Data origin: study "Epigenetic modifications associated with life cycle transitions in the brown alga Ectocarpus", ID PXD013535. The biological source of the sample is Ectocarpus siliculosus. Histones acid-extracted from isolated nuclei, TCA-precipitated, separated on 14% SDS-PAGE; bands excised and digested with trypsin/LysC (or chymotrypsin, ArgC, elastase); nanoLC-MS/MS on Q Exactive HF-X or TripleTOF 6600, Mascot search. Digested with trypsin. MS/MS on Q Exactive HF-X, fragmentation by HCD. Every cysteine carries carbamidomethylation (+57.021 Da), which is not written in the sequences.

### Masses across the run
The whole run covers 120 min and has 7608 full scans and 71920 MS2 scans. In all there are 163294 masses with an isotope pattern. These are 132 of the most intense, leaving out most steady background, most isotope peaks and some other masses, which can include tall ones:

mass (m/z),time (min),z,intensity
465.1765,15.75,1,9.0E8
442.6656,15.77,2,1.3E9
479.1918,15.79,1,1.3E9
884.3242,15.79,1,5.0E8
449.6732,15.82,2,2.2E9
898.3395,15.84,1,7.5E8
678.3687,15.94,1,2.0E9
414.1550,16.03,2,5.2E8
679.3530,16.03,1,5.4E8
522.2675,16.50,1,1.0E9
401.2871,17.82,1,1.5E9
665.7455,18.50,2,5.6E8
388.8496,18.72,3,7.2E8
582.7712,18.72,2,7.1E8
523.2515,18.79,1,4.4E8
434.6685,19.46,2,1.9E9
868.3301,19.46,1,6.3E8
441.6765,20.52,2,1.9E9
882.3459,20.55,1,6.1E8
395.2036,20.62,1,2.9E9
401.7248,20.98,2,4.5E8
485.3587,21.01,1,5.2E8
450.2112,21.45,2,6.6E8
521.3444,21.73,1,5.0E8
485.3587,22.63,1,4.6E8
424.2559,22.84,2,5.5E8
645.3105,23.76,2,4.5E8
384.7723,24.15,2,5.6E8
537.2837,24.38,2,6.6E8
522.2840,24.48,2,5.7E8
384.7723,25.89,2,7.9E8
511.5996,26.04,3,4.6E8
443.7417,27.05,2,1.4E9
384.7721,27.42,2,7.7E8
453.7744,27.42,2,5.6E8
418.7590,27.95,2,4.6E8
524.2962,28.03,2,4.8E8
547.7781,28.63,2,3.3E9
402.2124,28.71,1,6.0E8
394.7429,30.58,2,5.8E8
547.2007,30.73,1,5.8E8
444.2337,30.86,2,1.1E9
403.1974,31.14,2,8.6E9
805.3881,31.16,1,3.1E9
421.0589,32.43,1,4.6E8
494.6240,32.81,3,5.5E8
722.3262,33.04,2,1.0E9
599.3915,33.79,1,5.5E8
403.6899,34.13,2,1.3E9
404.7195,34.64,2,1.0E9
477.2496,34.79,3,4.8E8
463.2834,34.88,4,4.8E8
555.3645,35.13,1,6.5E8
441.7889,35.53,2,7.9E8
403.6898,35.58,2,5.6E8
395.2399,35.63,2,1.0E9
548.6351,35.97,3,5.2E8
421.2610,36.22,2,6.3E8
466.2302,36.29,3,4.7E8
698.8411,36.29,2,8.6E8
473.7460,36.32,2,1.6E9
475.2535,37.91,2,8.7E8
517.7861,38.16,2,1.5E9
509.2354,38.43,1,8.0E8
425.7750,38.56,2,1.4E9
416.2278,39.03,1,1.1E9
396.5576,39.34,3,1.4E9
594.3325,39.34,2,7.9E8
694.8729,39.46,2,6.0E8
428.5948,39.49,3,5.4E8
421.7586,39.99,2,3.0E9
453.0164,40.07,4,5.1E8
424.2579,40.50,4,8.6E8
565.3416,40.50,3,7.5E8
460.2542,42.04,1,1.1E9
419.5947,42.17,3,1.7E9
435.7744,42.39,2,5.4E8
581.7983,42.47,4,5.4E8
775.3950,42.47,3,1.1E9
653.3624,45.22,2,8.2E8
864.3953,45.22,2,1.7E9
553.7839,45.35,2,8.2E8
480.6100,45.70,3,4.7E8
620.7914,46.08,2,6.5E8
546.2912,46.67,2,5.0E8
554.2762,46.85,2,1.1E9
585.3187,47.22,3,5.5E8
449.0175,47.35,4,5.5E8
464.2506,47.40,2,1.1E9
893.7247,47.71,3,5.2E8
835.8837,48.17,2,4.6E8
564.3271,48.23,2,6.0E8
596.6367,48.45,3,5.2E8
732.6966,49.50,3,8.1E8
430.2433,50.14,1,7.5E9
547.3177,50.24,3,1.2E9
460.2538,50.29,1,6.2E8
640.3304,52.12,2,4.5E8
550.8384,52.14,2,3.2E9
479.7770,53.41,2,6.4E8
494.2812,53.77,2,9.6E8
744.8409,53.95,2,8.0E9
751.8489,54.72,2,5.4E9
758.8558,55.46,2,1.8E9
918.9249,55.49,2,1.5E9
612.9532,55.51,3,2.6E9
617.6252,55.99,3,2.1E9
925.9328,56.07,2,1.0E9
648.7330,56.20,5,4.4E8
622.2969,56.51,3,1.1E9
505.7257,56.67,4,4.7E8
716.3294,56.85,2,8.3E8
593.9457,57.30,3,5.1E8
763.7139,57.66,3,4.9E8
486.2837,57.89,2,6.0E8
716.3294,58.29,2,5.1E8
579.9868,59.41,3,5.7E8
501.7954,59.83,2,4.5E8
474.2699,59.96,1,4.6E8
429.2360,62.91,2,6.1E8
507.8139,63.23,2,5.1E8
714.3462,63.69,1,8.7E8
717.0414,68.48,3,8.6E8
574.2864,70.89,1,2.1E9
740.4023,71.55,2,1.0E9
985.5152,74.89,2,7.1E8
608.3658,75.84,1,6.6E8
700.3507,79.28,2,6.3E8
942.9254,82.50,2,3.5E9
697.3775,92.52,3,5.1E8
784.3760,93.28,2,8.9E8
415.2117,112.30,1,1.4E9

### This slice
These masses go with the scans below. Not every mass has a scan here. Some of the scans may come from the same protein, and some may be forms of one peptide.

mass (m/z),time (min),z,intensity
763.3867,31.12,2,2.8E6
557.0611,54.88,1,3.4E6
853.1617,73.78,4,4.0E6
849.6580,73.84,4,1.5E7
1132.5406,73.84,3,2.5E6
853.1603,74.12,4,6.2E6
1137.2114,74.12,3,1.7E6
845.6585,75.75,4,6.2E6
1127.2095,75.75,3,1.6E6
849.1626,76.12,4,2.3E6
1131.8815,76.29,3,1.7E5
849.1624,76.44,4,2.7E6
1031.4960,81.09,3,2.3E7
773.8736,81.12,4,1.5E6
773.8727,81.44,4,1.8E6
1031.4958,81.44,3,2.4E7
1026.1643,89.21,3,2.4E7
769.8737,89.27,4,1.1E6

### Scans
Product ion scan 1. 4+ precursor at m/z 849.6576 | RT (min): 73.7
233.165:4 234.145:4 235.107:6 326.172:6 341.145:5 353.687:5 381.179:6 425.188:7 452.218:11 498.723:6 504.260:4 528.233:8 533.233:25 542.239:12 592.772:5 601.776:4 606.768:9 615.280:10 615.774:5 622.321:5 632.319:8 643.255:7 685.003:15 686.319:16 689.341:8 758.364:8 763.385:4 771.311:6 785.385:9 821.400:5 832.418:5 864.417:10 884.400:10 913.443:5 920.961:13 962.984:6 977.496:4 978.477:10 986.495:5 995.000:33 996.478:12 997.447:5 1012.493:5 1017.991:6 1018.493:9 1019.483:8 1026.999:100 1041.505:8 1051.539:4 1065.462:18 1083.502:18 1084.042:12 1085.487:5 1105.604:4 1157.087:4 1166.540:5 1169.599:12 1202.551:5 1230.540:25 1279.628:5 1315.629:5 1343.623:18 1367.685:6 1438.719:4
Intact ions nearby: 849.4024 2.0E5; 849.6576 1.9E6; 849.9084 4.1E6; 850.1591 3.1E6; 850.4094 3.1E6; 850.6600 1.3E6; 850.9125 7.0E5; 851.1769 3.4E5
Fragment annotation: y2 (234.145), y3 (381.179), y4 (452.218), y5 (615.280), y6 (686.319), y7 (785.385), y8 (913.443), y9 (1041.505), y10 (1169.599), y13++ (763.385), y15++ (864.417), y16++ (920.961), y17++ (978.477), y18++ (1026.999), y18+++ (685.003), b4 (504.260), b5 (632.319), b6 (689.341), b7++ (425.188), b8++ (498.723), b9++ (542.239), b10 (1230.540), b10++ (615.774), b11 (1343.623), y6-CH4SO (622.321), y10-CH4SO (1105.604), y15-CH4SO++ (832.418), y18-CH4SO++ (995.000), y18-H2O++ (1017.991), y18-NH3++ (1018.493), b9-H2O (1065.462), b9-H2O++ (533.233), b10-CH4SO (1166.540), b10-H2O++ (606.768), b11-CH4SO (1279.628), a10 (1202.551), a11 (1315.629), FS internal (235.107), LPD internal (326.172), PDLSD internal (528.233), PDLSDD internal (643.255)
Potential peptides:
#1 M[Oxidation]RVTQGCFSFLPDLSDDQIKQQVAYAM[Oxidation]SK 98%

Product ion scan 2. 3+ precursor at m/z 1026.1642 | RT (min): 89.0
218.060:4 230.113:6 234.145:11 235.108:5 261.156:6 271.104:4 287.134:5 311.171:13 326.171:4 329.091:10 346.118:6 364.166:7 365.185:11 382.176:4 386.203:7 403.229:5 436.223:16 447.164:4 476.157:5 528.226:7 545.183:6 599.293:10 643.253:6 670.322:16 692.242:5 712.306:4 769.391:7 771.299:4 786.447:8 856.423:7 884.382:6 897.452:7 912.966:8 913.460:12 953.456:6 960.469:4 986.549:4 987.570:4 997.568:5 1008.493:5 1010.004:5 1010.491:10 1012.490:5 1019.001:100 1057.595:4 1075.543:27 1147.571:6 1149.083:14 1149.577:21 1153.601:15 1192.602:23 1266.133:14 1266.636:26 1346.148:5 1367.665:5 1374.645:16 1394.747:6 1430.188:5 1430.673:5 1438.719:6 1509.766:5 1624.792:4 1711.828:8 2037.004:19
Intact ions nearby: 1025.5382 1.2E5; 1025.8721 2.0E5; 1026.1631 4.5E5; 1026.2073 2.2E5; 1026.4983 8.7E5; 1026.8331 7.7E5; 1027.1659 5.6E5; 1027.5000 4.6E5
Fragment annotation: y2 (234.145), y3 (365.185), y4 (436.223), y5 (599.293), y6 (670.322), y7 (769.391), y8 (897.452), y10 (1153.601), y12 (1394.747), y13 (1509.766), y14 (1624.792), y15 (1711.828), y15++ (856.423), y16++ (912.966), y18 (2037.004), y18++ (1019.001), y19++ (1075.543), y20++ (1149.083), y21++ (1192.602), y22++ (1266.133), y23++ (1346.148), y24++ (1374.645), b4 (386.203), y9-NH3 (1008.493), y18-H2O++ (1010.004), y18-NH3++ (1010.491), y25-NH3++ (1430.188), b3-H2O (311.171), b5-H2O (528.226), GC internal (218.060), TQ internal (230.113), FS internal (235.108), TQG internal (287.134), LPD internal (326.171), QGC internal (346.118), FSF-H2O internal (364.166), FSF internal (382.176), TQGC internal (447.164), PDLSDD internal (643.253), y16++ isotope (913.460), y20++ isotope (1149.577), y22++ isotope (1266.636)
Potential peptides:
#1 VTQGCFSFLPDLSDDQIKQQVAYAMSK 99%

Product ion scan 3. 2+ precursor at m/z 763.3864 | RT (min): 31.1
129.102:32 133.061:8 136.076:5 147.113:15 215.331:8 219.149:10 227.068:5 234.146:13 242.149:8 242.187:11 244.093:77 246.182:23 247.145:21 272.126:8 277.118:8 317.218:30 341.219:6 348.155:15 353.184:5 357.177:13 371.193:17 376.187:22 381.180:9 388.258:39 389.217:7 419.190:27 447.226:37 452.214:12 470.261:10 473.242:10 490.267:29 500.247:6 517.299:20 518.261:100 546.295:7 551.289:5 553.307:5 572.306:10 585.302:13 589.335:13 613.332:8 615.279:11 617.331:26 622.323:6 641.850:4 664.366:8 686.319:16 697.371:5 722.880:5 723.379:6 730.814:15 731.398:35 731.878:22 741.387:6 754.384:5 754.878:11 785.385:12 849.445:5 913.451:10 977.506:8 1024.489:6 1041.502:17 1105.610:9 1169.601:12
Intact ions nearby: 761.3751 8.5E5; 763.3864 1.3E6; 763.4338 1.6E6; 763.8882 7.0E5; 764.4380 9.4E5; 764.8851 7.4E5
Relative to scan 1, the neutral mass is about 1869.84 Da lighter. Shared peaks include that scan's y3, y4, y5, y6, y7, y8, y9 and y10.
Fragment annotation: y1 (147.113), y2 (234.146), y3 (381.180), y4 (452.214), y5 (615.279), y6 (686.319), y7 (785.385), y8 (913.451), y9 (1041.502), y10 (1169.601), y10++ (585.302), y11++ (641.850), b2 (244.093), b3 (357.177), b5 (613.332), b6 (741.387), b6++ (371.193), y1-H2O (129.102), y6-CH4SO (622.323), y8-CH4SO (849.445), y9-CH4SO (977.506), y9-NH3 (1024.489), y10-CH4SO++ (553.307), b2-NH3 (227.068), b6-H2O (723.379), parent-H2O++ (754.384), parent-NH3++ (754.878), Y immonium (136.076)
Potential peptides:
#1 DQIKQQVAYAM[Oxidation]SK 99%

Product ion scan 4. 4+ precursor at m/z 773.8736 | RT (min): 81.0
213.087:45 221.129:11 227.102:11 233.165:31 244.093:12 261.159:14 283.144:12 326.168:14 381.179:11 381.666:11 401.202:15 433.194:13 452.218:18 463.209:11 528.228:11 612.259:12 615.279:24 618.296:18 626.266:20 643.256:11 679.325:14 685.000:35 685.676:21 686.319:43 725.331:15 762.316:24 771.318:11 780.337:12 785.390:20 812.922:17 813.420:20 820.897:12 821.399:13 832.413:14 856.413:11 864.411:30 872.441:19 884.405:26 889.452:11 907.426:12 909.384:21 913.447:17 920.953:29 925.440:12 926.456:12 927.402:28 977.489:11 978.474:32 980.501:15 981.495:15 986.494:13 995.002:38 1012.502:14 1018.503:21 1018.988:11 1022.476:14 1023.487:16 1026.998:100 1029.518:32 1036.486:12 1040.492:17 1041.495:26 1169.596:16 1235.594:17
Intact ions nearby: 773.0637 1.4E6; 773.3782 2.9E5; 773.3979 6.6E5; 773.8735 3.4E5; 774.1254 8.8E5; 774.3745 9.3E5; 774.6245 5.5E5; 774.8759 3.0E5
Against scan 2, the neutral mass is about 15.99 Da heavier. Moved by the same mass: scan 2's y3 to 381.179, y4 to 452.218, y5 to 615.279, y6 to 686.319, y7 to 785.390.
Fragment annotation: y3 (381.179), y4 (452.218), y5 (615.279), y6 (686.319), y7 (785.390), y8 (913.447), y9 (1041.495), y10 (1169.596), y14++ (820.897), y15++ (864.411), y16++ (920.953), y17++ (978.474), y18++ (1026.998), y18+++ (685.000), b7 (780.337), b8 (927.402), b9 (1040.492), y9-H2O (1023.487), y15-CH4SO++ (832.413), y18-CH4SO++ (995.002), y18-NH3++ (1018.503), b5-H2O (528.228), b7-H2O (762.316), b8-H2O (909.384), b9-H2O (1022.476), PD internal (213.087), FL-CO internal (233.165), DQ internal (244.093), FL internal (261.159), LPD internal (326.168), PDLSDD internal (643.256), y14++ isotope (821.399)
Potential peptides:
#1 VTQGCFSFLPDLSDDQIKQQVAYAM[Oxidation]SK 99%

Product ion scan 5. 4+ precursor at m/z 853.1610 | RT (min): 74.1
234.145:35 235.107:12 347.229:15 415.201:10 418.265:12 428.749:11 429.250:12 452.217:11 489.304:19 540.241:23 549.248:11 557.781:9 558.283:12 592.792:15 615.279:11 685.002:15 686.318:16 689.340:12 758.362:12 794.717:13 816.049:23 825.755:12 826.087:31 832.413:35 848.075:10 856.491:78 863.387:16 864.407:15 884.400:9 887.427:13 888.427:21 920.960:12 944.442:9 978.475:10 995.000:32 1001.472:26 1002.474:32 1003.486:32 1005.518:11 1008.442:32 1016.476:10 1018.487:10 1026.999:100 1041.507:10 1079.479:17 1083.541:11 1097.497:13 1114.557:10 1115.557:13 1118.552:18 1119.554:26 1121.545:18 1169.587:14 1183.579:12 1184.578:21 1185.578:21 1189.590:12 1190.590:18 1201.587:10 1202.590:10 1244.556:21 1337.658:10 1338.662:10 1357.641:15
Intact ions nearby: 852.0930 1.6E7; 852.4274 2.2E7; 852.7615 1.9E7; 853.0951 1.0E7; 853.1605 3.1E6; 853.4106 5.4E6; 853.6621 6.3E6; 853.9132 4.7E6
Relative to scan 1, the neutral mass is about 14.01 Da heavier. Shared peaks include that scan's y4, y5, y6, y9, y16++, y17++, y18++ and y18+++. Shifted by that mass, divided by the ion's charge: scan 1's b9++ to 549.248, b10 to 1244.556, b11 to 1357.641.
Fragment annotation: y2 (234.145), y4 (452.217), y5 (615.279), y6 (686.318), y9 (1041.507), y16++ (920.960), y17++ (978.475), y18++ (1026.999), y18+++ (685.002), y19++ (1083.541), b7 (863.387), b9 (1097.497), b9++ (549.248), b10 (1244.556), b11 (1357.641), y18-CH4SO++ (995.000), y18-NH3++ (1018.487), b9-H2O (1079.479), b9-H2O++ (540.241)
Potential peptides:
#1 M[Oxidation]R[Methyl]VTQGCFSFLPDLSDDQIKQQVAYAM[Oxidation]SK 90%

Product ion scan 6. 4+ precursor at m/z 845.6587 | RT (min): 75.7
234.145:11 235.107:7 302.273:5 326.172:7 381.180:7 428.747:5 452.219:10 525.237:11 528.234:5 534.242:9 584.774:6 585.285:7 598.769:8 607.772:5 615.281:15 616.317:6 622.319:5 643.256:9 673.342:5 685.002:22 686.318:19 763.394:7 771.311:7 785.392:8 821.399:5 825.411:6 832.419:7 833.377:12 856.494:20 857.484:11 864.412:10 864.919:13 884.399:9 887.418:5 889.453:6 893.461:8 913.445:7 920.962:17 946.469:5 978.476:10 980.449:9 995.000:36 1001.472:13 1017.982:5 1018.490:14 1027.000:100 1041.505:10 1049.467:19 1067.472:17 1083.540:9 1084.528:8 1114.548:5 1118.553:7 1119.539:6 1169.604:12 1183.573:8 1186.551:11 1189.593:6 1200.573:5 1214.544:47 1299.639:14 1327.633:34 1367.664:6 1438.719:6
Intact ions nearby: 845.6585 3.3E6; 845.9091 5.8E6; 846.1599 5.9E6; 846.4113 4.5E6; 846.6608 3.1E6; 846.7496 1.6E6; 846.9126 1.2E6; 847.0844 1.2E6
Compared with scan 1, this peptide measures about 16.00 Da lighter. Shared peaks include scan 1's y9, y10, y13++, y15++, y16++, y17++, y18++ and y18+++. Shifted by that mass, divided by the ion's charge: that scan's b5 to 616.317, b6 to 673.342, b9++ to 534.242, b10 to 1214.544, b10++ to 607.772.
Fragment annotation: y2 (234.145), y3 (381.180), y4 (452.219), y5 (615.281), y6 (686.318), y7 (785.392), y8 (913.445), y9 (1041.505), y10 (1169.604), y13++ (763.394), y15++ (864.412), y16++ (920.962), y17++ (978.476), y18++ (1027.000), y18+++ (685.002), y19++ (1083.540), b5 (616.317), b6 (673.342), b7 (833.377), b8 (980.449), b9 (1067.472), b9++ (534.242), b10 (1214.544), b10++ (607.772), b11 (1327.633), b18++ (1049.467), y6-CH4SO (622.319), y15-CH4SO++ (832.419), y17-CH4SO++ (946.469), y18-CH4SO++ (995.000), y18-H2O++ (1017.982), y18-NH3++ (1018.490), b9-H2O++ (525.237), b10-H2O++ (598.769), a10 (1186.551), a11 (1299.639), FS internal (235.107), LPD internal (326.172), PDLSD internal (528.234), PDLSDD internal (643.256), y15++ isotope (864.919)
Potential peptides:
#1 MRVTQGCFSFLPDLSDDQIKQQVAYAM[Oxidation]SK 99%

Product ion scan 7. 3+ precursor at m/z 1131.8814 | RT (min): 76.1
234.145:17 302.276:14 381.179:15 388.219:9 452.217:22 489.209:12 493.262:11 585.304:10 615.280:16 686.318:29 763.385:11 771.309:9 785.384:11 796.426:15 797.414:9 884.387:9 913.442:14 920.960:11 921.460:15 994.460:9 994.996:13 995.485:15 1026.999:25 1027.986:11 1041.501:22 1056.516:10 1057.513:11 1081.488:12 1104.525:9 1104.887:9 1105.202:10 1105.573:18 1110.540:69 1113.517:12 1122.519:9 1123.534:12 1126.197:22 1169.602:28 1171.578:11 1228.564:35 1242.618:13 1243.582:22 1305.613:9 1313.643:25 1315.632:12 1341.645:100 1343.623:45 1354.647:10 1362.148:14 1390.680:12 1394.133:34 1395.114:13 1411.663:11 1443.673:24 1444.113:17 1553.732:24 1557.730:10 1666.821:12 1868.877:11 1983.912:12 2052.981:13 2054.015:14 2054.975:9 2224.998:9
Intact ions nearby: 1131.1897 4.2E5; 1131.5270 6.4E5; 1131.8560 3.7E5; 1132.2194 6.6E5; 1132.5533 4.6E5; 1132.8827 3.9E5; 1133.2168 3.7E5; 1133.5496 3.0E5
Compared with scan 5, this peptide measures about 15.99 Da lighter. The peaks in common include scan 5's y2, y4, y5, y6, y9, y16++ and y18++. Moved by the same mass: scan 5's b9 to 1081.488, b10 to 1228.564, b11 to 1341.645.
Fragment annotation: y2 (234.145), y3 (381.179), y4 (452.217), y5 (615.280), y6 (686.318), y7 (785.384), y8 (913.442), y9 (1041.501), y10 (1169.602), y10++ (585.304), y13++ (763.385), y16++ (920.960), y18 (2052.981), y18++ (1026.999), b8 (994.460), b9 (1081.488), b10 (1228.564), b11 (1341.645), b13 (1553.732), b14 (1666.821), b16 (1868.877), b17 (1983.912), b23++ (1354.647), y4-CH4SO (388.219), y18-CH4SO++ (994.996), b19-NH3++ (1104.525), a11 (1313.643), parent-NH3+++ (1126.197), y16++ isotope (921.460)
Potential peptides:
#1 MR[Methyl]VTQGCFSFLPDLSDDQIKQQVAYAM[Oxidation]SK 99%

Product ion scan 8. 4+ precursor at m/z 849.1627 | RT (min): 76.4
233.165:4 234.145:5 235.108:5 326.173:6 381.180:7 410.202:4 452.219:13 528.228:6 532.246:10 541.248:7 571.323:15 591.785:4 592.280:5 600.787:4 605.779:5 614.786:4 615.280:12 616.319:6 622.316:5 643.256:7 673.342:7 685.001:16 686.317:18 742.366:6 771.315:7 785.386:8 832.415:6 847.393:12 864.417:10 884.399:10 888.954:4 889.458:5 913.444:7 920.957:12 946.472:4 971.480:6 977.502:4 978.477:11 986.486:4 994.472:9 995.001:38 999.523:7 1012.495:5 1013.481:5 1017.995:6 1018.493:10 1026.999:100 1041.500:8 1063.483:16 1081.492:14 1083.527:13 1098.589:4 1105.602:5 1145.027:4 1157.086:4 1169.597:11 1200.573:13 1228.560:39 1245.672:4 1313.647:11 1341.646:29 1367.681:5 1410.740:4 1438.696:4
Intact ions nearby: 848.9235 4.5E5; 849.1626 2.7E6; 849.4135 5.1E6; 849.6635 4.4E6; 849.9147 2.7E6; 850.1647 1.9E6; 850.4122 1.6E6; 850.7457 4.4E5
The same neutral mass as scan 7, in a different charge state and at about the same time. Recurring here: scan 7's y5, y6, y7, y8, y9, y10, y16++ and y18++.
Fragment annotation: y2 (234.145), y3 (381.180), y4 (452.219), y5 (615.280), y6 (686.317), y7 (785.386), y8 (913.444), y9 (1041.500), y10 (1169.597), y12 (1410.740), y15++ (864.417), y16++ (920.957), y17++ (978.477), y18++ (1026.999), y18+++ (685.001), b7 (847.393), b9 (1081.492), b9++ (541.248), b10 (1228.560), b10++ (614.786), b11 (1341.646), b12 (1438.696), y6-CH4SO (622.316), y9-CH4SO (977.502), y10-CH4SO (1105.602), y15-CH4SO++ (832.415), y16-CH4SO++ (888.954), y17-CH4SO++ (946.472), y18-CH4SO++ (995.001), y18-H2O++ (1017.995), y18-NH3++ (1018.493), b9-H2O (1063.483), b9-H2O++ (532.246), b10-H2O++ (605.779), a10 (1200.573), a11 (1313.647), FS internal (235.108), LPD internal (326.173), PDLSD internal (528.228), PDLSDD internal (643.256), y16-CH4SO++ isotope (889.458)
Potential peptides:
#1 MR[Methyl]VTQGCFSFLPDLSDDQIKQQVAYAM[Oxidation]SK 99%

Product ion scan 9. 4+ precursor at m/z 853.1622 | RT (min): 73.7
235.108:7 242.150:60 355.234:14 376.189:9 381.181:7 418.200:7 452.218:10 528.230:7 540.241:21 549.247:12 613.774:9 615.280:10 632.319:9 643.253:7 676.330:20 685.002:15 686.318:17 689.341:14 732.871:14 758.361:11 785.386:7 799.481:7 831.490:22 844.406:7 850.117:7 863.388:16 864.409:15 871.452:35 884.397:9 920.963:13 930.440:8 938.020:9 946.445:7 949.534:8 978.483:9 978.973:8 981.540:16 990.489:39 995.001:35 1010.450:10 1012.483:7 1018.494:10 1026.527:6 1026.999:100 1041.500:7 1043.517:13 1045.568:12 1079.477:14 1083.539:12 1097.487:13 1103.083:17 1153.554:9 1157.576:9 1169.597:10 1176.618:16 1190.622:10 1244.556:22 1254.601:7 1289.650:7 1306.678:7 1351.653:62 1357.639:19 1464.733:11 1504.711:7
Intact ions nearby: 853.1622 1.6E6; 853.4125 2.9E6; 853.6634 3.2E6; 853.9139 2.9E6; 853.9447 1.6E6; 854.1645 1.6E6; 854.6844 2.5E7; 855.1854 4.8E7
Same precursor as scan 5 and at about the same time. Recurring here: scan 5's y4, y5, y6, y9, y16++, y18++, y18+++ and y19++.
Fragment annotation: y3 (381.181), y4 (452.218), y5 (615.280), y6 (686.318), y7 (785.386), y9 (1041.500), y10 (1169.597), y15++ (864.409), y16++ (920.963), y18++ (1026.999), y18+++ (685.002), y19++ (1083.539), b7 (863.388), b8 (1010.450), b9 (1097.487), b9++ (549.247), b10 (1244.556), b11 (1357.639), y18-CH4SO++ (995.001), y18-NH3++ (1018.494), b9-H2O (1079.477), b9-H2O++ (540.241), b10-H2O++ (613.774), PDLSD internal (528.230), PDLSDD internal (643.253)
Potential peptides:
#1 M[Oxidation]R[Methyl]VTQGCFSFLPDLSDDQIKQQVAYAM[Oxidation]SK 99%

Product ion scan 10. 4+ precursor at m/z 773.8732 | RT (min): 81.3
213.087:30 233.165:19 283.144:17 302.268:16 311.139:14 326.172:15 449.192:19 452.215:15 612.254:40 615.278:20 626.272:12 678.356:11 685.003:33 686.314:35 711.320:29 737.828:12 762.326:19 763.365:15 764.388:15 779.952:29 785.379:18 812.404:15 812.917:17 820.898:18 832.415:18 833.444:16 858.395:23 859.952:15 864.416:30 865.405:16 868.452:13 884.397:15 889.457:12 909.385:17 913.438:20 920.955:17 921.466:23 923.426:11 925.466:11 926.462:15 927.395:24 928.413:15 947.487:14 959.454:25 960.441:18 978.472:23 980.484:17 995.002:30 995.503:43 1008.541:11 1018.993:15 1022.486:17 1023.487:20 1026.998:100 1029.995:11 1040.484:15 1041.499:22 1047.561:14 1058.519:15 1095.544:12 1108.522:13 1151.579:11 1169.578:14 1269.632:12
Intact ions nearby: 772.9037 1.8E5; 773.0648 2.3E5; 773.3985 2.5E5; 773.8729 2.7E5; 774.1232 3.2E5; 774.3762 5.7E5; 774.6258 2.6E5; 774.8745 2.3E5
Same precursor as scan 4 and at about the same time. Recurring here: scan 4's y9, y10, y14++, y15++, y16++, y17++, y18++ and y18+++.
Fragment annotation: y4 (452.215), y5 (615.278), y6 (686.314), y7 (785.379), y8 (913.438), y9 (1041.499), y10 (1169.578), y14++ (820.898), y15++ (864.416), y16++ (920.955), y17++ (978.472), y18++ (1026.998), y18+++ (685.003), b8 (927.395), b9 (1040.484), y9-H2O (1023.487), y10-H2O (1151.579), y15-CH4SO++ (832.415), y18-CH4SO++ (995.002), b7-H2O (762.326), b8-H2O (909.385), b9-H2O (1022.486), LPD internal (326.172), y18-CH4SO++ isotope (995.503)
Potential peptides:
#1 VTQGCFSFLPDLSDDQIKQQVAYAM[Oxidation]SK 98%

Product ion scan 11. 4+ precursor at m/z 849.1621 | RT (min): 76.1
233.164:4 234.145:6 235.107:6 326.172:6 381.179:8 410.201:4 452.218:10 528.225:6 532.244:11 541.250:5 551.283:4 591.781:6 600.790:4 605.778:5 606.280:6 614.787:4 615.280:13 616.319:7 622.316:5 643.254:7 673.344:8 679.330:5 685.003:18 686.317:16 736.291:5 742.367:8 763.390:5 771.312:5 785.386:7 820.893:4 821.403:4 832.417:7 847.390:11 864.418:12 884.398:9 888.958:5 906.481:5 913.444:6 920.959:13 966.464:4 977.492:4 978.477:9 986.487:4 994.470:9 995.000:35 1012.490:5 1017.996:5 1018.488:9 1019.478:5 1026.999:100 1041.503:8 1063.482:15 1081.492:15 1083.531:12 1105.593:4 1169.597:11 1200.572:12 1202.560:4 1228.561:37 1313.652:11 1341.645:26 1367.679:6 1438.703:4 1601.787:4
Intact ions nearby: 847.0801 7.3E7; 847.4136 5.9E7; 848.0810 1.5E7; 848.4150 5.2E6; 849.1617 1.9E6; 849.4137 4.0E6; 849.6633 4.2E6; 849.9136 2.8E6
Same precursor as scan 8 and at about the same time. The peaks in common include scan 8's y8, y9, y10, y15++, y16++, y17++, y18++ and y18+++.
Fragment annotation: y2 (234.145), y3 (381.179), y4 (452.218), y5 (615.280), y6 (686.317), y7 (785.386), y8 (913.444), y9 (1041.503), y10 (1169.597), y13++ (763.390), y15++ (864.418), y16++ (920.959), y17++ (978.477), y18++ (1026.999), y18+++ (685.003), y19++ (1083.531), b7 (847.390), b9 (1081.492), b9++ (541.250), b10 (1228.561), b10++ (614.787), b11 (1341.645), b12 (1438.703), y5-CH4SO (551.283), y6-CH4SO (622.316), y10-CH4SO (1105.593), y15-CH4SO++ (832.417), y16-CH4SO++ (888.958), y18-CH4SO++ (995.000), y18-H2O++ (1017.996), y18-NH3++ (1018.488), b9-H2O (1063.482), b9-H2O++ (532.244), b10-H2O++ (605.778), a10 (1200.572), a11 (1313.652), FS internal (235.107), LPD internal (326.172), PDLSDD internal (643.254), b10-H2O++ isotope (606.280)
Potential peptides:
#1 MR[Methyl]VTQGCFSFLPDLSDDQIKQQVAYAM[Oxidation]SK 99%

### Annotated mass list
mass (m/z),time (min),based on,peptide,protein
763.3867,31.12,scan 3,DQIKQQVAYAM[Oxidation]SK,a variant or close relative of rbcS
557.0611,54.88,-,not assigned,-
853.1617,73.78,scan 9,M[Oxidation]R[Methyl]VTQGCFSFLPDLSDDQIKQQVAYAM[Oxidation]SK,a variant or close relative of rbcS
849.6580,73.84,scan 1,M[Oxidation]RVTQGCFSFLPDLSDDQIKQQVAYAM[Oxidation]SK,a variant or close relative of rbcS
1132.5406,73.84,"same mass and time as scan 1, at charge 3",M[Oxidation]RVTQGCFSFLPDLSDDQIKQQVAYAM[Oxidation]SK,a variant or close relative of rbcS
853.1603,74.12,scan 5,M[Oxidation]R[Methyl]VTQGCFSFLPDLSDDQIKQQVAYAM[Oxidation]SK,a variant or close relative of rbcS
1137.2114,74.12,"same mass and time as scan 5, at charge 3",M[Oxidation]R[Methyl]VTQGCFSFLPDLSDDQIKQQVAYAM[Oxidation]SK,a variant or close relative of rbcS
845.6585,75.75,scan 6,MRVTQGCFSFLPDLSDDQIKQQVAYAM[Oxidation]SK,a variant or close relative of rbcS
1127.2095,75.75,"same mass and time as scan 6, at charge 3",MRVTQGCFSFLPDLSDDQIKQQVAYAM[Oxidation]SK,a variant or close relative of rbcS
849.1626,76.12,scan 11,MR[Methyl]VTQGCFSFLPDLSDDQIKQQVAYAM[Oxidation]SK,a variant or close relative of rbcS
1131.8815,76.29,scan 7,MR[Methyl]VTQGCFSFLPDLSDDQIKQQVAYAM[Oxidation]SK,a variant or close relative of rbcS
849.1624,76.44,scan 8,MR[Methyl]VTQGCFSFLPDLSDDQIKQQVAYAM[Oxidation]SK,a variant or close relative of rbcS
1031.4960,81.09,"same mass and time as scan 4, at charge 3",VTQGCFSFLPDLSDDQIKQQVAYAM[Oxidation]SK,a variant or close relative of rbcS
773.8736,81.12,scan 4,VTQGCFSFLPDLSDDQIKQQVAYAM[Oxidation]SK,a variant or close relative of rbcS
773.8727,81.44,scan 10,VTQGCFSFLPDLSDDQIKQQVAYAM[Oxidation]SK,a variant or close relative of rbcS
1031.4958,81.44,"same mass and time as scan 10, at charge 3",VTQGCFSFLPDLSDDQIKQQVAYAM[Oxidation]SK,a variant or close relative of rbcS
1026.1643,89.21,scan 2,VTQGCFSFLPDLSDDQIKQQVAYAMSK,a variant or close relative of rbcS
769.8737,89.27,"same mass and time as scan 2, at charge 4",VTQGCFSFLPDLSDDQIKQQVAYAMSK,a variant or close relative of rbcS

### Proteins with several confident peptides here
- Scans 1, 2, 3, 4, 5, 6, 7, 8, 9, 10 and 11: 3 peptides of Ribulose bisphosphate carboxylase small subunit (rbcS, P24395) or of its close relatives.